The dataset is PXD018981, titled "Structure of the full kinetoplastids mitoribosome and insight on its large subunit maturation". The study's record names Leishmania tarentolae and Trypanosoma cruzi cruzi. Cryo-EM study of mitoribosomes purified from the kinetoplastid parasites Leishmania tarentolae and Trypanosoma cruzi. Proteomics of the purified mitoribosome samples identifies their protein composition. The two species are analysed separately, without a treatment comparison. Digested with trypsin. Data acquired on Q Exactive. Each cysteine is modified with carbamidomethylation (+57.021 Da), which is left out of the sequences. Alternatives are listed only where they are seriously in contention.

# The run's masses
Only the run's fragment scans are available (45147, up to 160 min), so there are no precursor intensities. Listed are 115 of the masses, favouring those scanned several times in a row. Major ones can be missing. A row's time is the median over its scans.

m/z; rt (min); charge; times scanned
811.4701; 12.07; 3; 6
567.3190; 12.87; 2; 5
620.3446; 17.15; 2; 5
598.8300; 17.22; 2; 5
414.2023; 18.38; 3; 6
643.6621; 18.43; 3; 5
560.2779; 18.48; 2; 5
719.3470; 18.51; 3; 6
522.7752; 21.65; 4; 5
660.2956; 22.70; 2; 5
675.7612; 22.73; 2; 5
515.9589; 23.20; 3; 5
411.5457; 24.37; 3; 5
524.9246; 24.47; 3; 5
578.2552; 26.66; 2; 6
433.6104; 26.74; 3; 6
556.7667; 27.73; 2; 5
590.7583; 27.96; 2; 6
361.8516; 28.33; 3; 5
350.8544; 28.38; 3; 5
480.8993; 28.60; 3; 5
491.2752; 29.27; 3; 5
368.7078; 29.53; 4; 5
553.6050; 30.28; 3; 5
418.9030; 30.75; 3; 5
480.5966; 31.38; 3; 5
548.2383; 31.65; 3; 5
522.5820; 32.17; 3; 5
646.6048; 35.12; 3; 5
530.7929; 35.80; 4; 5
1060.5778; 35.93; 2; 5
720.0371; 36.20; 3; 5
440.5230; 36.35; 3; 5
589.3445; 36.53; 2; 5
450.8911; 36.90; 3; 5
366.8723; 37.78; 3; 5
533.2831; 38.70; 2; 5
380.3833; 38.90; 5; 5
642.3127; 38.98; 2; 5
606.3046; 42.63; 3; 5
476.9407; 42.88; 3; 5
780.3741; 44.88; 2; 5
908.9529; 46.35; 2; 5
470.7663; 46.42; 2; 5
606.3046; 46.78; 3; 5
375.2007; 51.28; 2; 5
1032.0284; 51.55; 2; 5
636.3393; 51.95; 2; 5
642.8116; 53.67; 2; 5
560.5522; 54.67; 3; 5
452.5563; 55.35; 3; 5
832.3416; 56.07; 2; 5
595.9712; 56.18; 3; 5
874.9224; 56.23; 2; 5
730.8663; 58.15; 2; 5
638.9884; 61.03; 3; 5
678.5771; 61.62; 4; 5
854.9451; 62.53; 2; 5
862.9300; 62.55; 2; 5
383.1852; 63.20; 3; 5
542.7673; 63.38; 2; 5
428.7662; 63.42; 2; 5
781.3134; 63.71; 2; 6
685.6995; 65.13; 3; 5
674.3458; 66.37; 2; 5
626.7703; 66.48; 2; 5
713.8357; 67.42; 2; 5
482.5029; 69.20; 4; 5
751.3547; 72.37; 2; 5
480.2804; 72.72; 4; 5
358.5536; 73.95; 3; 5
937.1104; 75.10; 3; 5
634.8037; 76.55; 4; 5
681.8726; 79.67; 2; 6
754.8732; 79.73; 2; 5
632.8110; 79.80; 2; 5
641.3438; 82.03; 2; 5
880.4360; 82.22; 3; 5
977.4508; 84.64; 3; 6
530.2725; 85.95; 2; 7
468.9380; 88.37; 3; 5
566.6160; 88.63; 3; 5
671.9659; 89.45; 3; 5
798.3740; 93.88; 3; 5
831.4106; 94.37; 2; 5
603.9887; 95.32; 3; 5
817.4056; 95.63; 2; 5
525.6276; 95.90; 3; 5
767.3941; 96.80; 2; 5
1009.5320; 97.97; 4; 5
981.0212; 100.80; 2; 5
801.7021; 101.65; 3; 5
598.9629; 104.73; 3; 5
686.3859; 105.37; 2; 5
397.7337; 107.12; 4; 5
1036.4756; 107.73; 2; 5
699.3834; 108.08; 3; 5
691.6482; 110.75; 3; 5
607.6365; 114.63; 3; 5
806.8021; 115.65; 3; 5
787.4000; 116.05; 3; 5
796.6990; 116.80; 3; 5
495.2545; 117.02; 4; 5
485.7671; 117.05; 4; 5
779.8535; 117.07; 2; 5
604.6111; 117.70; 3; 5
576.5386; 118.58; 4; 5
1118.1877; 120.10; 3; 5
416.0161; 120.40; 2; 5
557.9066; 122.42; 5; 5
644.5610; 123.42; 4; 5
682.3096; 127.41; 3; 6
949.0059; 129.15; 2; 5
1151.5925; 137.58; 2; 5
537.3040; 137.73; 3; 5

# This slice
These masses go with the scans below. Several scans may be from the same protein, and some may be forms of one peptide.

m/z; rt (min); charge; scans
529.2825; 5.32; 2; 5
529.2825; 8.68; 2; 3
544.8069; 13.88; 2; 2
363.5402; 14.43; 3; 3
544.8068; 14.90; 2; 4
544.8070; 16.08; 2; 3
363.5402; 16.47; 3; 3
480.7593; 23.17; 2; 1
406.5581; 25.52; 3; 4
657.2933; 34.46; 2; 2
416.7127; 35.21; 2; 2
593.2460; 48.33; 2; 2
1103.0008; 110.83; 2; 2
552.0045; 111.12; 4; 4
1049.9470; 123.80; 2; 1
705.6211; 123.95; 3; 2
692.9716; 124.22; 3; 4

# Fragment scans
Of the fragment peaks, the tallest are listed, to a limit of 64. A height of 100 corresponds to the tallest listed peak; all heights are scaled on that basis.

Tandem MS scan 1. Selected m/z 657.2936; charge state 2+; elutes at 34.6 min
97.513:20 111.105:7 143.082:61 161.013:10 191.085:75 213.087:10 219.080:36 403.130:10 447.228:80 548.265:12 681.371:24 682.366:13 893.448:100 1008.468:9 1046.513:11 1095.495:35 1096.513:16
First choice: SMSDPDSQYRK, 0.90
Protein: Pyruvate dehydrogenase E1 component subunit alpha (C3747_2g671, O96865, Trypanosoma cruzi)
Explained peaks: y5 (681.371); y7 (893.448); y7^2 (447.228); y8 (1008.468); y9 (1095.495); y9^2 (548.265); b2 (219.080); b4-H2O (403.130); a2 (191.085); internal-DP (213.087)

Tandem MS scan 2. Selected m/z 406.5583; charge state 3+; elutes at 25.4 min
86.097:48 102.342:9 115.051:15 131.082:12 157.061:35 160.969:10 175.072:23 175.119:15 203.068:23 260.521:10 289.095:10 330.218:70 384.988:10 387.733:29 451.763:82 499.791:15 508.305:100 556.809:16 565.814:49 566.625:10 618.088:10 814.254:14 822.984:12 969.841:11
First choice: SDIQDVRKTR, 0.99
Protein: Pyruvate dehydrogenase E1 component subunit alpha (C3747_2g671, O96865, Trypanosoma cruzi)
Explained peaks: y1 (175.119); y5^2 (330.218); y6^2 (387.733); y7^2 (451.763); y8^2 (508.305); y9^2 (565.814); b2 (203.068); y8-NH3^2 (499.791); y9-H2O^2 (556.809); a2 (175.072); immonium L/I (86.097)

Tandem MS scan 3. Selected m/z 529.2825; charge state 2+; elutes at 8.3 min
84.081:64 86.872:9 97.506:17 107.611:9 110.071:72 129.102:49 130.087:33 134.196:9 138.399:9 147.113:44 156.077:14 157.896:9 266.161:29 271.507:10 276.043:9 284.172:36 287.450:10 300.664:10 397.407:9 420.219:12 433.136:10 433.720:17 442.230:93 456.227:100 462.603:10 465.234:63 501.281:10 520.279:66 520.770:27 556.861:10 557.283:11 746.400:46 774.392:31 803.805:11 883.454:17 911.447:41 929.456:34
First choice: KTRDCIHK, 0.60
Protein: Pyruvate dehydrogenase E1 component subunit alpha (C3747_2g671, O96865, Trypanosoma cruzi), if the peptide is right
Explained peaks: y1 (147.113); y2 (284.172); y4 (557.283); y7 (929.456); y7^2 (465.234); b4 (501.281); b6 (774.392); b7 (911.447); b7^2 (456.227); y1-H2O (129.102); y1-NH3 (130.087); y2-H2O (266.161); a6 (746.400); a7 (883.454); p-H2O^2 (520.279); p-NH3^2 (520.770); immonium K-NH3 (84.081); immonium H (110.071)

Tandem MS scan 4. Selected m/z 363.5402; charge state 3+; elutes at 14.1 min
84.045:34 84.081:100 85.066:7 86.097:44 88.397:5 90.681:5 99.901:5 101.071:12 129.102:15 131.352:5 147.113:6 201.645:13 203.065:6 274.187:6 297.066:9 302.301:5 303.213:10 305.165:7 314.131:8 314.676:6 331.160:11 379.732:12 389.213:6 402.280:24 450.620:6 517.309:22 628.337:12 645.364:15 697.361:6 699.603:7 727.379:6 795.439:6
First choice: KSDIQDVRK, 0.99
Protein: Pyruvate dehydrogenase E1 component subunit alpha (C3747_2g671, O96865, Trypanosoma cruzi)
Explained peaks: y1 (147.113); y2 (303.213); y3 (402.280); y3^2 (201.645); y4 (517.309); y5 (645.364); y6^2 (379.732); b3 (331.160); y1-H2O (129.102); y5-NH3 (628.337); y5-NH3^2 (314.676); b3-NH3 (314.131); internal-SD (203.065); immonium Q-NH3 (84.045); immonium K-NH3 (84.081); immonium L/I (86.097); immonium Q (101.071)

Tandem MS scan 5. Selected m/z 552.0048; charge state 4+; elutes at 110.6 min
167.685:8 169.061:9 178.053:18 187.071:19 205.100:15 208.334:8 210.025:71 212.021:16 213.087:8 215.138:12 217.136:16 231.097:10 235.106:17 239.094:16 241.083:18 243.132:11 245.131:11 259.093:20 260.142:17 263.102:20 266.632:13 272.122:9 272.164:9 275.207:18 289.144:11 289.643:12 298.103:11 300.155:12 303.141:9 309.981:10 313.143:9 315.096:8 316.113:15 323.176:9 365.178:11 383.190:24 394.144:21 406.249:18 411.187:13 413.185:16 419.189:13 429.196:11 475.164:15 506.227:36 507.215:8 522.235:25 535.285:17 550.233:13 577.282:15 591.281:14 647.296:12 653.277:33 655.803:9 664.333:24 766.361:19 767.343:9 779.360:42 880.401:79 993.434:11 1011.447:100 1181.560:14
First choice: MKDFMLEEGIMTDEEMKK, 0.99
Protein: Pyruvate dehydrogenase E1 component subunit alpha (C3747_2g671, O96865, Trypanosoma cruzi)
Explained peaks: y2 (275.207); y3 (406.249); y4 (535.285); y5 (664.333); y6 (779.360); y7 (880.401); y8 (1011.447); y8^2 (506.227); y10 (1181.560); y10^2 (591.281); y11^2 (655.803); b2 (260.142); b4 (522.235); b5 (653.277); b6 (766.361); y8-H2O (993.434); internal-EG-H2O (169.061); internal-EG (187.071); internal-LE-CO (215.138); internal-ML-CO (217.136); internal-EE-CO (231.097); internal-DF-CO (235.106); internal-EE-H2O (241.083); internal-LE (243.132); internal-ML (245.131); internal-EE (259.093); internal-DF (263.102); internal-EEG-H2O (298.103); internal-EGI (300.155); internal-EEG (316.113); internal-DFM (394.144); internal-LEEG (429.196); internal-TDEE (475.164)

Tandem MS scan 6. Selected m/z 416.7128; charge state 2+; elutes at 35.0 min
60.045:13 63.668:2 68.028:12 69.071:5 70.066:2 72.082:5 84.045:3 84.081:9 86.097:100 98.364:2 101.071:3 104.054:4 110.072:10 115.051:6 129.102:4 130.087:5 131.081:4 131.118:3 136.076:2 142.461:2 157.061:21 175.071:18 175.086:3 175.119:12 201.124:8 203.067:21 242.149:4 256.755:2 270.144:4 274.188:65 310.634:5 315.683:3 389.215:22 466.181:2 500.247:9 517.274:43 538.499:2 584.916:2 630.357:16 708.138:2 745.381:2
Against scan 2, the neutral mass is about 385.24 Da lighter. Recurring here: scan 2's b2 and y1. Shifted by that mass, divided by the ion's charge: that scan's y8^2 to 315.683 (y5^2 here).
First choice: SDIQDVR, 0.99
Protein: Pyruvate dehydrogenase E1 component subunit alpha (C3747_2g671, O96865, Trypanosoma cruzi)
Explained peaks: y1 (175.119); y2 (274.188); y3 (389.215); y4 (517.274); y5 (630.357); y5^2 (315.683); y6 (745.381); b2 (203.067); y4-NH3 (500.247); a1 (60.045); a2 (175.071); internal-IQ (242.149); immonium V (72.082); immonium Q-NH3 (84.045); immonium L/I (86.097); immonium Q (101.071)

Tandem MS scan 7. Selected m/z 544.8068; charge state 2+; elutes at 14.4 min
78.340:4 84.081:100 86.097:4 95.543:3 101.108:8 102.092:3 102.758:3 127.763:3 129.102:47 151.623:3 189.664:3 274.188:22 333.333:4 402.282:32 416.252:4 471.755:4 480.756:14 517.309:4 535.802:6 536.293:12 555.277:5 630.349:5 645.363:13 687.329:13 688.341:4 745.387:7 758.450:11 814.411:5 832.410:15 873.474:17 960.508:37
The same neutral mass as scan 4, at another charge and at about the same time. Recurring here: scan 4's y3, y4 and y5.
First choice: KSDIQDVRK, 0.99
Protein: Pyruvate dehydrogenase E1 component subunit alpha (C3747_2g671, O96865, Trypanosoma cruzi)
Explained peaks: y3 (402.282); y4 (517.309); y5 (645.363); y6 (758.450); y7 (873.474); y8 (960.508); y8^2 (480.756); b6 (687.329); b8^2 (471.755); y1-H2O (129.102); b5-NH3 (555.277); a1 (101.108); p-H2O^2 (535.802); p-NH3^2 (536.293); immonium K-NH3 (84.081); immonium L/I (86.097)

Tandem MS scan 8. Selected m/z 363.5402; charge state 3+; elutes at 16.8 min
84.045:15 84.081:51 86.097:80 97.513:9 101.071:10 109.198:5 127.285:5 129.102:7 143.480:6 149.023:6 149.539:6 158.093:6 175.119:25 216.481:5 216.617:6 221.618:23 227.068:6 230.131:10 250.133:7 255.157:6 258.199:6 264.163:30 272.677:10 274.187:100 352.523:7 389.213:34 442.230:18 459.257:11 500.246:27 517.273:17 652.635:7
Against scan 6, this peptide measures about 256.19 Da heavier. Shared peaks include scan 6's y1, y2, y3 and y4. Shifted by that mass: that scan's b2 to 459.257 (b4 here).
First choice: KKSDIQDVR, 0.99
Protein: Pyruvate dehydrogenase E1 component subunit alpha (C3747_2g671, O96865, Trypanosoma cruzi)
Explained peaks: y1 (175.119); y2 (274.187); y3 (389.213); y4 (517.273); b2^2 (129.102); b4 (459.257); b4^2 (230.131); y1-NH3 (158.093); y4-NH3 (500.246); y4-H2O^2 (250.133); b4-NH3 (442.230); b4-NH3^2 (221.618); immonium Q-NH3 (84.045); immonium K-NH3 (84.081); immonium L/I (86.097); immonium Q (101.071)

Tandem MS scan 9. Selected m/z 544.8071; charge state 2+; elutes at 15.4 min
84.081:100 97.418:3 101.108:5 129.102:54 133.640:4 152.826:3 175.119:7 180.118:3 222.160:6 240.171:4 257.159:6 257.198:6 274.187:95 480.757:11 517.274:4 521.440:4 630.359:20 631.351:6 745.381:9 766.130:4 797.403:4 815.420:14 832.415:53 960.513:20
The same neutral mass as scan 8, in a different charge state. The peaks in common include that scan's y1, y2 and y4.
First choice: KKSDIQDVR, 0.99
Protein: Pyruvate dehydrogenase E1 component subunit alpha (C3747_2g671, O96865, Trypanosoma cruzi)
Explained peaks: y1 (175.119); y2 (274.187); y4 (517.274); y5 (630.359); y6 (745.381); y7 (832.415); y8 (960.513); y8^2 (480.757); b2 (257.198); b7 (815.420); y2-NH3 (257.159); b2-NH3 (240.171); b7-H2O (797.403); a1 (101.108); immonium K-NH3 (84.081)

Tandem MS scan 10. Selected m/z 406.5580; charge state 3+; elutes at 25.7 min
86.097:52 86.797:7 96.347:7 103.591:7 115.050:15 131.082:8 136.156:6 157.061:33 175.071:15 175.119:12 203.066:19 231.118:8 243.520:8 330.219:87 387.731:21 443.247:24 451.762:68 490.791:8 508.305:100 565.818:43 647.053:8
Same precursor as scan 2 and at about the same time. Shared peaks include scan 2's b2, y1, y5^2, y6^2, y7^2, y8^2 and y9^2.
First choice: SDIQDVRKTR, 0.99
Protein: Pyruvate dehydrogenase E1 component subunit alpha (C3747_2g671, O96865, Trypanosoma cruzi)
Explained peaks: y1 (175.119); y5^2 (330.219); y6^2 (387.731); y7^2 (451.762); y8^2 (508.305); y9^2 (565.818); b2 (203.066); y7-NH3^2 (443.247); a2 (175.071); immonium L/I (86.097)

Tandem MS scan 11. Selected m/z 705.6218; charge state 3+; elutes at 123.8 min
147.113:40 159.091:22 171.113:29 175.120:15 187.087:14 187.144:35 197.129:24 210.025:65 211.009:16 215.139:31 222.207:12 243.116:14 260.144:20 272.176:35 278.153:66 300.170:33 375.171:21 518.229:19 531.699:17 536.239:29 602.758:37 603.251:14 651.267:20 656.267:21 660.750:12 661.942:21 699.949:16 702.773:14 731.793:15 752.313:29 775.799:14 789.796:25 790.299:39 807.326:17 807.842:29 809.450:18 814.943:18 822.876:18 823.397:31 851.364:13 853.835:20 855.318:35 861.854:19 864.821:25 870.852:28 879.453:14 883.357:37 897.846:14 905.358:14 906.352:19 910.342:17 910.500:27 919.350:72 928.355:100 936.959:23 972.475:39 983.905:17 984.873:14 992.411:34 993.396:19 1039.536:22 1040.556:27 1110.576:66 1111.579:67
First choice: MKDFMLEEGIMTDEEMK + a calcium ion in place of two protons (+37.947 Da) (site open), 0.90
Protein: Pyruvate dehydrogenase E1 component subunit alpha (C3747_2g671, O96865, Trypanosoma cruzi)
Explained peaks: y1 (147.113); y2 (278.153); y4 (536.239); y5 (651.267); y6 (752.313); y7 (883.357); y12^2 (731.793); y14^2 (870.852); y15^2 (928.355); y16^2 (992.411); y16^3 (661.942); b2 (260.144); b3 (375.171); b8^2 (531.699); b13^2 (790.299); b15^2 (919.350); b16^2 (984.873); y4-H2O (518.229); y14-H2O^2 (861.854); y16-NH3^2 (983.905); b2-NH3 (243.116); b15-H2O^2 (910.342); p-NH3^3 (699.949)

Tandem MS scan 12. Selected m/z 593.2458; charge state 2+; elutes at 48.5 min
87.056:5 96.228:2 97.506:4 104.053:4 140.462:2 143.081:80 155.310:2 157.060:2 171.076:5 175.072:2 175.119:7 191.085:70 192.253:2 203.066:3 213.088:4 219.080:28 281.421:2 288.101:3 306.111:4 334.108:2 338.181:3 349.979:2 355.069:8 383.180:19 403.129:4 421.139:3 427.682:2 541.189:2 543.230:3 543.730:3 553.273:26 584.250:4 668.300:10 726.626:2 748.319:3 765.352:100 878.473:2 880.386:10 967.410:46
Against scan 1, the neutral mass is about 128.10 Da lighter. Shared peaks include scan 1's b2. Shifted by that mass, divided by the ion's charge: scan 1's y5 to 553.273 (y4 here), y7 to 765.352 (y6 here), y7^2 to 383.180 (y6^2 here), y8 to 880.386 (y7 here), y9 to 967.410 (y8 here).
First choice: SMSDPDSQYR, 0.99
Protein: Pyruvate dehydrogenase E1 component subunit alpha (C3747_2g671, O96865, Trypanosoma cruzi)
Explained peaks: y1 (175.119); y2 (338.181); y4 (553.273); y5 (668.300); y6 (765.352); y6^2 (383.180); y7 (880.386); y8 (967.410); b2 (219.080); b3 (306.111); b4 (421.139); y6-NH3 (748.319); b3-H2O (288.101); b4-H2O (403.129); a2 (191.085); internal-SD-CO (175.072); internal-SD (203.066); internal-DP (213.088); internal-MSD (334.108); immonium M (104.053)

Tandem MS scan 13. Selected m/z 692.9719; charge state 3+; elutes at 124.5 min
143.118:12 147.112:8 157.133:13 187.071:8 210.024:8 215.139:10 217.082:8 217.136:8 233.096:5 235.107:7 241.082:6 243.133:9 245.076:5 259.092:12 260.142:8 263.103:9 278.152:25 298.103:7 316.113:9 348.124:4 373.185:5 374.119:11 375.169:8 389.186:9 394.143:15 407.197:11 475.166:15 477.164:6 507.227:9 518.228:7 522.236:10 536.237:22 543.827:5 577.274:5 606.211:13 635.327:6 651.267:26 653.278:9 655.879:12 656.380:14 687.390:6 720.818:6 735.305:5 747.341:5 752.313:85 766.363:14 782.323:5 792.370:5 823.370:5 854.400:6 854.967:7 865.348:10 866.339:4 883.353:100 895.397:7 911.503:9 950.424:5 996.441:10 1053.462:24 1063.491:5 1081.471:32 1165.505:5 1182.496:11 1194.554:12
Compared with scan 11, this peptide measures about 37.95 Da lighter. The peaks in common include that scan's b2, b3, y1, y2, y4, y5, y6 and y7.
First choice: MKDFMLEEGIMTDEEMK, 0.99
Protein: Pyruvate dehydrogenase E1 component subunit alpha (C3747_2g671, O96865, Trypanosoma cruzi)
Explained peaks: y1 (147.112); y2 (278.152); y3 (407.197); y4 (536.237); y5 (651.267); y6 (752.313); y7 (883.353); y8 (996.441); y9 (1053.462); y10 (1182.496); b2 (260.142); b3 (375.169); b4 (522.236); b5 (653.278); b6 (766.363); b7 (895.397); b9 (1081.471); b10 (1194.554); y3-H2O (389.186); y4-H2O (518.228); y7-H2O (865.348); y7-NH3 (866.339); internal-EG (187.071); internal-LE-CO (215.139); internal-TD (217.082); internal-MT (233.096); internal-DF-CO (235.107); internal-EE-H2O (241.082); internal-LE (243.133); internal-DE (245.076); internal-EE (259.092); internal-DF (263.103); internal-EEG-H2O (298.103); internal-EEG (316.113); internal-MTD (348.124); internal-DEE (374.119); internal-DFM (394.143); internal-TDEE (475.166); internal-MTDE (477.164); internal-DFML (507.227)

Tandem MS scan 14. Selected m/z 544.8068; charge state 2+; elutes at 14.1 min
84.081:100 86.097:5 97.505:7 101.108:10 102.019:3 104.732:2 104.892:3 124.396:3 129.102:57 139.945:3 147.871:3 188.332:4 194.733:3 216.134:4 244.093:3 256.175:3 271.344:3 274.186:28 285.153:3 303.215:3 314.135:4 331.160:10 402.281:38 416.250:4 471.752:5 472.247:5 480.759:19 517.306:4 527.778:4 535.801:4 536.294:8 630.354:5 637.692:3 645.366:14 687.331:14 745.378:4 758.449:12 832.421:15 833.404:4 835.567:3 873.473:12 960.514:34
The same precursor as scan 7 and at about the same time. Shared peaks include that scan's b8^2, y3, y4, y5, y6, y7, y8 and y8^2.
First choice: KSDIQDVRK, 0.99
Protein: Pyruvate dehydrogenase E1 component subunit alpha (C3747_2g671, O96865, Trypanosoma cruzi)
Explained peaks: y2 (303.215); y3 (402.281); y4 (517.306); y5 (645.366); y6 (758.449); y7 (873.473); y8 (960.514); y8^2 (480.759); b2 (216.134); b3 (331.160); b6 (687.331); b8^2 (471.752); y1-H2O (129.102); y8-NH3^2 (472.247); b3-NH3 (314.135); a1 (101.108); p-H2O^2 (535.801); p-NH3^2 (536.294); internal-QD (244.093); internal-VR (256.175); immonium K-NH3 (84.081); immonium L/I (86.097)

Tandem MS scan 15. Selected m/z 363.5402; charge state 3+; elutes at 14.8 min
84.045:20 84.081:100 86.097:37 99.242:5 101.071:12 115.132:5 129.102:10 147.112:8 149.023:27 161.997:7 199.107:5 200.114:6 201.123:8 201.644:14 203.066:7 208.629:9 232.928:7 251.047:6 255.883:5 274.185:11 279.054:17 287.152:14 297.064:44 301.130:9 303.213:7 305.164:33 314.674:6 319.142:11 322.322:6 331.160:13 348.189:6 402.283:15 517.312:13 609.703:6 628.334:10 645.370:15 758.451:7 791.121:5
The same precursor as scan 4. Recurring here: scan 4's b3, y1, y2, y3, y3^2, y4 and y5.
First choice: KSDIQDVRK, 0.99
Protein: Pyruvate dehydrogenase E1 component subunit alpha (C3747_2g671, O96865, Trypanosoma cruzi)
Explained peaks: y1 (147.112); y2 (303.213); y3 (402.283); y3^2 (201.644); y4 (517.312); y5 (645.370); y6 (758.451); b3 (331.160); y1-H2O (129.102); y5-NH3 (628.334); y5-NH3^2 (314.674); b2-NH3 (199.107); immonium Q-NH3 (84.045); immonium K-NH3 (84.081); immonium L/I (86.097); immonium Q (101.071)

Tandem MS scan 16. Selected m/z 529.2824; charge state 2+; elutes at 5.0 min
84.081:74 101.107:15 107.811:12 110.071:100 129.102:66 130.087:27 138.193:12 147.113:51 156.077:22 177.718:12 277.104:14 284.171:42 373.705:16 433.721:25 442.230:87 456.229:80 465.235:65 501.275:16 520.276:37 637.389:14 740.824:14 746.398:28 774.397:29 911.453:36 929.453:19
First choice: KTRDCIHK, 0.70
Protein: Pyruvate dehydrogenase E1 component subunit alpha (C3747_2g671, O96865, Trypanosoma cruzi), if the peptide is right
Explained peaks: y1 (147.113); y2 (284.171); y7 (929.453); y7^2 (465.235); b4 (501.275); b6 (774.397); b7 (911.453); b7^2 (456.229); y1-H2O (129.102); y1-NH3 (130.087); a1 (101.107); a6 (746.398); p-H2O^2 (520.276); immonium K-NH3 (84.081); immonium H (110.071)

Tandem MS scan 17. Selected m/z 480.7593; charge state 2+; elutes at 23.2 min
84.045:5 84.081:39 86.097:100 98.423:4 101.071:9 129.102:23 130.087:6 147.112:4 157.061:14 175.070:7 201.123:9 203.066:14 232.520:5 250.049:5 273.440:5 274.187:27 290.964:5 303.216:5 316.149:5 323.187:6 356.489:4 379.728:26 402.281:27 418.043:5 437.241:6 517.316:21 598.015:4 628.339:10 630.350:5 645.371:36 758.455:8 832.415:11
Against scan 6, the neutral mass is about 128.09 Da heavier. Shared peaks include scan 6's b2. Moved by the same mass: scan 6's y1 to 303.216 (y2 here), y2 to 402.281 (y3 here), y3 to 517.316 (y4 here), y4 to 645.371 (y5 here), y5 to 758.455 (y6 here).
First choice: SDIQDVRK, 0.99
Protein: Pyruvate dehydrogenase E1 component subunit alpha (C3747_2g671, O96865, Trypanosoma cruzi)
Explained peaks: y1 (147.112); y2 (303.216); y3 (402.281); y4 (517.316); y5 (645.371); y5^2 (323.187); y6 (758.455); y6^2 (379.728); y7^2 (437.241); b2 (203.066); b3 (316.149); y1-H2O (129.102); y1-NH3 (130.087); y5-NH3 (628.339); a2 (175.070); immonium Q-NH3 (84.045); immonium K-NH3 (84.081); immonium L/I (86.097); immonium Q (101.071)

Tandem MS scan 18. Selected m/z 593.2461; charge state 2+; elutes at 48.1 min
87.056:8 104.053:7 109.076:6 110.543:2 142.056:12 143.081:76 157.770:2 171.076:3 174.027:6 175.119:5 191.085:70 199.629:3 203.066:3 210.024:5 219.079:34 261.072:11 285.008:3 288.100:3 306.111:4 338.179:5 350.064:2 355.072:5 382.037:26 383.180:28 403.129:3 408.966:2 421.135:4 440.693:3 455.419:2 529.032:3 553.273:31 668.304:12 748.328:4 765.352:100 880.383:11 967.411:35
The same precursor as scan 12 and at about the same time. Recurring here: scan 12's y1, y2, y4, y5, y6, y6^2, y7 and y8.
First choice: SMSDPDSQYR, 0.99
Protein: Pyruvate dehydrogenase E1 component subunit alpha (C3747_2g671, O96865, Trypanosoma cruzi)
Explained peaks: y1 (175.119); y2 (338.179); y4 (553.273); y5 (668.304); y6 (765.352); y6^2 (383.180); y7 (880.383); y7^2 (440.693); y8 (967.411); b2 (219.079); b3 (306.111); b4 (421.135); y6-NH3 (748.328); b3-H2O (288.100); b4-H2O (403.129); a2 (191.085); internal-SD (203.066); immonium M (104.053)

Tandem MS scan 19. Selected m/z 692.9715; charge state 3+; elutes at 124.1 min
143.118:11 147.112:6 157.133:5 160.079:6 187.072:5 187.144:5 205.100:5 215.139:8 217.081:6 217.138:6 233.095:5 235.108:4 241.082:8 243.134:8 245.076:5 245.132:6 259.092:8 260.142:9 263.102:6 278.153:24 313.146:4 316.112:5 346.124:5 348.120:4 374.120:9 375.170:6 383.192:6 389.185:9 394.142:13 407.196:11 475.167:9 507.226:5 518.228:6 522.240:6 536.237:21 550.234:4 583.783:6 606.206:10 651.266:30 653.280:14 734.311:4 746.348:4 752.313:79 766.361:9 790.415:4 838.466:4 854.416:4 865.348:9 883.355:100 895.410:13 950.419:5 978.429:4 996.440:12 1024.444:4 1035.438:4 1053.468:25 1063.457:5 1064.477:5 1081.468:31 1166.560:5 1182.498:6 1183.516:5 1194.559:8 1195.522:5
The same precursor as scan 13 and at about the same time. The peaks in common include scan 13's y3, y4, y5, y6, y7, y8, y9 and y10.
First choice: MKDFMLEEGIMTDEEMK, 0.99
Protein: Pyruvate dehydrogenase E1 component subunit alpha (C3747_2g671, O96865, Trypanosoma cruzi)
Explained peaks: y1 (147.112); y2 (278.153); y3 (407.196); y4 (536.237); y5 (651.266); y6 (752.313); y7 (883.355); y8 (996.440); y9 (1053.468); y10 (1182.498); b2 (260.142); b3 (375.170); b4 (522.240); b5 (653.280); b6 (766.361); b7 (895.410); b8 (1024.444); b9 (1081.468); b10 (1194.559); y3-H2O (389.185); y4-H2O (518.228); y6-H2O (734.311); y7-H2O (865.348); y8-H2O (978.429); y9-H2O (1035.438); b9-H2O (1063.457); a10 (1166.560); internal-EG (187.072); internal-MT-CO (205.100); internal-LE-CO (215.139); internal-TD (217.081); internal-ML-CO (217.138); internal-MT (233.095); internal-DF-CO (235.108); internal-EE-H2O (241.082); internal-LE (243.134); internal-DE (245.076); internal-ML (245.132); internal-EE (259.092); internal-DF (263.102); internal-EEG (316.112); internal-TDE (346.124); internal-MTD (348.120); internal-DEE (374.120); internal-DFM (394.142); internal-TDEE (475.167); internal-DFML (507.226)

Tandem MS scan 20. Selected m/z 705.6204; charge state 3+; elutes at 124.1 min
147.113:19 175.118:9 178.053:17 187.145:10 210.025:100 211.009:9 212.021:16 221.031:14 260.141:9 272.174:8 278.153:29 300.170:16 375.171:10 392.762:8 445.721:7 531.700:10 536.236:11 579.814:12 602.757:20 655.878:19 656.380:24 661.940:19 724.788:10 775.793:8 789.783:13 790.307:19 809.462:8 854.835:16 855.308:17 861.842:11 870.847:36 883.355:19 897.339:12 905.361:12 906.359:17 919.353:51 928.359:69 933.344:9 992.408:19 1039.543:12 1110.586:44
Same precursor as scan 11 and at about the same time. The peaks in common include scan 11's y1, y2, y4, y7, y14^2, y15^2, y16^2 and y16^3.
First choice: MKDFMLEEGIMTDEEMK with a calcium ion in place of two protons (+37.947 Da) (unlocalised), 0.90
Protein: Pyruvate dehydrogenase E1 component subunit alpha (C3747_2g671, O96865, Trypanosoma cruzi)
Explained peaks: y1 (147.113); y2 (278.153); y4 (536.236); y7 (883.355); y14^2 (870.847); y15^2 (928.359); y16^2 (992.408); y16^3 (661.940); b2 (260.141); b3 (375.171); b7 (933.344); b8^2 (531.700); b13^2 (790.307); b14^2 (854.835); b15^2 (919.353); y14-H2O^2 (861.842); a7 (905.361)

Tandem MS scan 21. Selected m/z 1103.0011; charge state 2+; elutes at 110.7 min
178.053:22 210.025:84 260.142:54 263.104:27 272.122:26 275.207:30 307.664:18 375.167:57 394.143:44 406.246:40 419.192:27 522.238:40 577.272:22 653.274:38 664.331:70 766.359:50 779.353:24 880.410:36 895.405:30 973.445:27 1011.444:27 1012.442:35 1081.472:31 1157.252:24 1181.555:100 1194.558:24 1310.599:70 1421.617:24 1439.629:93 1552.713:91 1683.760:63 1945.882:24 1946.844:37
The same neutral mass as scan 5, in a different charge state and at about the same time. Recurring here: scan 5's b6, y2, y3, y5, y6, y7, y8 and y10.
First choice: MKDFMLEEGIMTDEEMKK, 0.99
Protein: Pyruvate dehydrogenase E1 component subunit alpha (C3747_2g671, O96865, Trypanosoma cruzi)
Explained peaks: y2 (275.207); y3 (406.246); y5 (664.331); y6 (779.353); y7 (880.410); y8 (1011.444); y10 (1181.555); y11 (1310.599); y12 (1439.629); y13 (1552.713); y14 (1683.760); y16 (1945.882); y16^2 (973.445); b2 (260.142); b3 (375.167); b4 (522.238); b5 (653.274); b6 (766.359); b7 (895.405); b9 (1081.472); b10 (1194.558); y12-H2O (1421.617); internal-DF (263.104); internal-DFM (394.143)

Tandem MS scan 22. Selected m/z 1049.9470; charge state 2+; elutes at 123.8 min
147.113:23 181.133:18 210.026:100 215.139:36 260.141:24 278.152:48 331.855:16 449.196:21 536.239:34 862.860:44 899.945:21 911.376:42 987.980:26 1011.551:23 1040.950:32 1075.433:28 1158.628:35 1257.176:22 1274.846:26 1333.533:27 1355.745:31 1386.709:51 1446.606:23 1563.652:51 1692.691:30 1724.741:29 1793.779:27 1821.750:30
Against scan 13, this peptide measures about 21.99 Da heavier. The peaks in common include that scan's b2, y1, y2 and y4. Shifted by that mass: that scan's y9 to 1075.433.
First choice: MKDFMLEEGIMTDEEMK with a sodium ion in place of a proton (+21.982 Da); the site is not settled, 0.90
Protein: Pyruvate dehydrogenase E1 component subunit alpha (C3747_2g671, O96865, Trypanosoma cruzi)
Explained peaks: y1 (147.113); y2 (278.152); y4 (536.239); y9 (1075.433); y11 (1333.533); y12 (1446.606); y14 (1724.741); y14^2 (862.860); b2 (260.141); b13 (1563.652); b14 (1692.691); b15 (1821.750); b15^2 (911.376); p-H2O^2 (1040.950)

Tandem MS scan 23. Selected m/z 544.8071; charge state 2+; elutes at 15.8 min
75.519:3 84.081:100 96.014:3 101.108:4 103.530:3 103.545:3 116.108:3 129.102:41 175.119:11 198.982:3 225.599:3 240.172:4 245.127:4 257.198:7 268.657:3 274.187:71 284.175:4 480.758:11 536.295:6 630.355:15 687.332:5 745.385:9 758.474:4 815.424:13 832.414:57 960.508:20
The same precursor as scan 9 and at about the same time. Shared peaks include that scan's b7, y1, y2, y5, y6, y7, y8 and y8^2.
First choice: KKSDIQDVR, 0.99
Protein: Pyruvate dehydrogenase E1 component subunit alpha (C3747_2g671, O96865, Trypanosoma cruzi)
Explained peaks: y1 (175.119); y2 (274.187); y5 (630.355); y6 (745.385); y7 (832.414); y8 (960.508); y8^2 (480.758); b2 (257.198); b7 (815.424); b2-NH3 (240.172); a1 (101.108); p-NH3^2 (536.295); immonium K-NH3 (84.081)

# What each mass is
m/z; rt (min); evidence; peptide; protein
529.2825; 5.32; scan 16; KTRDCIHK (uncertain); Pyruvate dehydrogenase E1 component subunit alpha (O96865), if the peptide is right
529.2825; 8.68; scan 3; KTRDCIHK (uncertain); Pyruvate dehydrogenase E1 component subunit alpha (O96865), if the peptide is right
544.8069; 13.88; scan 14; KSDIQDVRK; Pyruvate dehydrogenase E1 component subunit alpha (O96865)
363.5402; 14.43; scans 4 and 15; KSDIQDVRK; Pyruvate dehydrogenase E1 component subunit alpha (O96865)
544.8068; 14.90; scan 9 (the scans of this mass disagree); KKSDIQDVR; Pyruvate dehydrogenase E1 component subunit alpha (O96865)
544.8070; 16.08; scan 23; KKSDIQDVR; Pyruvate dehydrogenase E1 component subunit alpha (O96865)
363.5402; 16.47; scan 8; KKSDIQDVR; Pyruvate dehydrogenase E1 component subunit alpha (O96865)
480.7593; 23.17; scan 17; SDIQDVRK; Pyruvate dehydrogenase E1 component subunit alpha (O96865)
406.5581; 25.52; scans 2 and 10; SDIQDVRKTR; Pyruvate dehydrogenase E1 component subunit alpha (O96865)
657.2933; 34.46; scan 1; SMSDPDSQYRK; Pyruvate dehydrogenase E1 component subunit alpha (O96865)
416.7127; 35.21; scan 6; SDIQDVR; Pyruvate dehydrogenase E1 component subunit alpha (O96865)
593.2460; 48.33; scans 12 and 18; SMSDPDSQYR; Pyruvate dehydrogenase E1 component subunit alpha (O96865)
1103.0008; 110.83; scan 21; MKDFMLEEGIMTDEEMKK; Pyruvate dehydrogenase E1 component subunit alpha (O96865)
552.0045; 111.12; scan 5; MKDFMLEEGIMTDEEMKK; Pyruvate dehydrogenase E1 component subunit alpha (O96865)
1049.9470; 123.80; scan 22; MKDFMLEEGIMTDEEMK plus a sodium ion in place of a proton (+21.982 Da), site not determined; Pyruvate dehydrogenase E1 component subunit alpha (O96865)
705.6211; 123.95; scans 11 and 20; MKDFMLEEGIMTDEEMK + a calcium ion in place of two protons (+37.947 Da) (site open); Pyruvate dehydrogenase E1 component subunit alpha (O96865)
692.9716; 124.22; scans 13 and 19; MKDFMLEEGIMTDEEMK; Pyruvate dehydrogenase E1 component subunit alpha (O96865)

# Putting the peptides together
- Scans 1, 2, 4, 5, 6, 7, 8, 9, 10, 11, 12, 13, 14, 15, 17, 18, 19, 20, 21, 22 and 23: 9 peptides of Pyruvate dehydrogenase E1 component subunit alpha (C3747_2g671, O96865, Trypanosoma cruzi). These scans cover residues 284-305 and 311-328 of its 378 residues. Scans 3 and 16 may belong here too.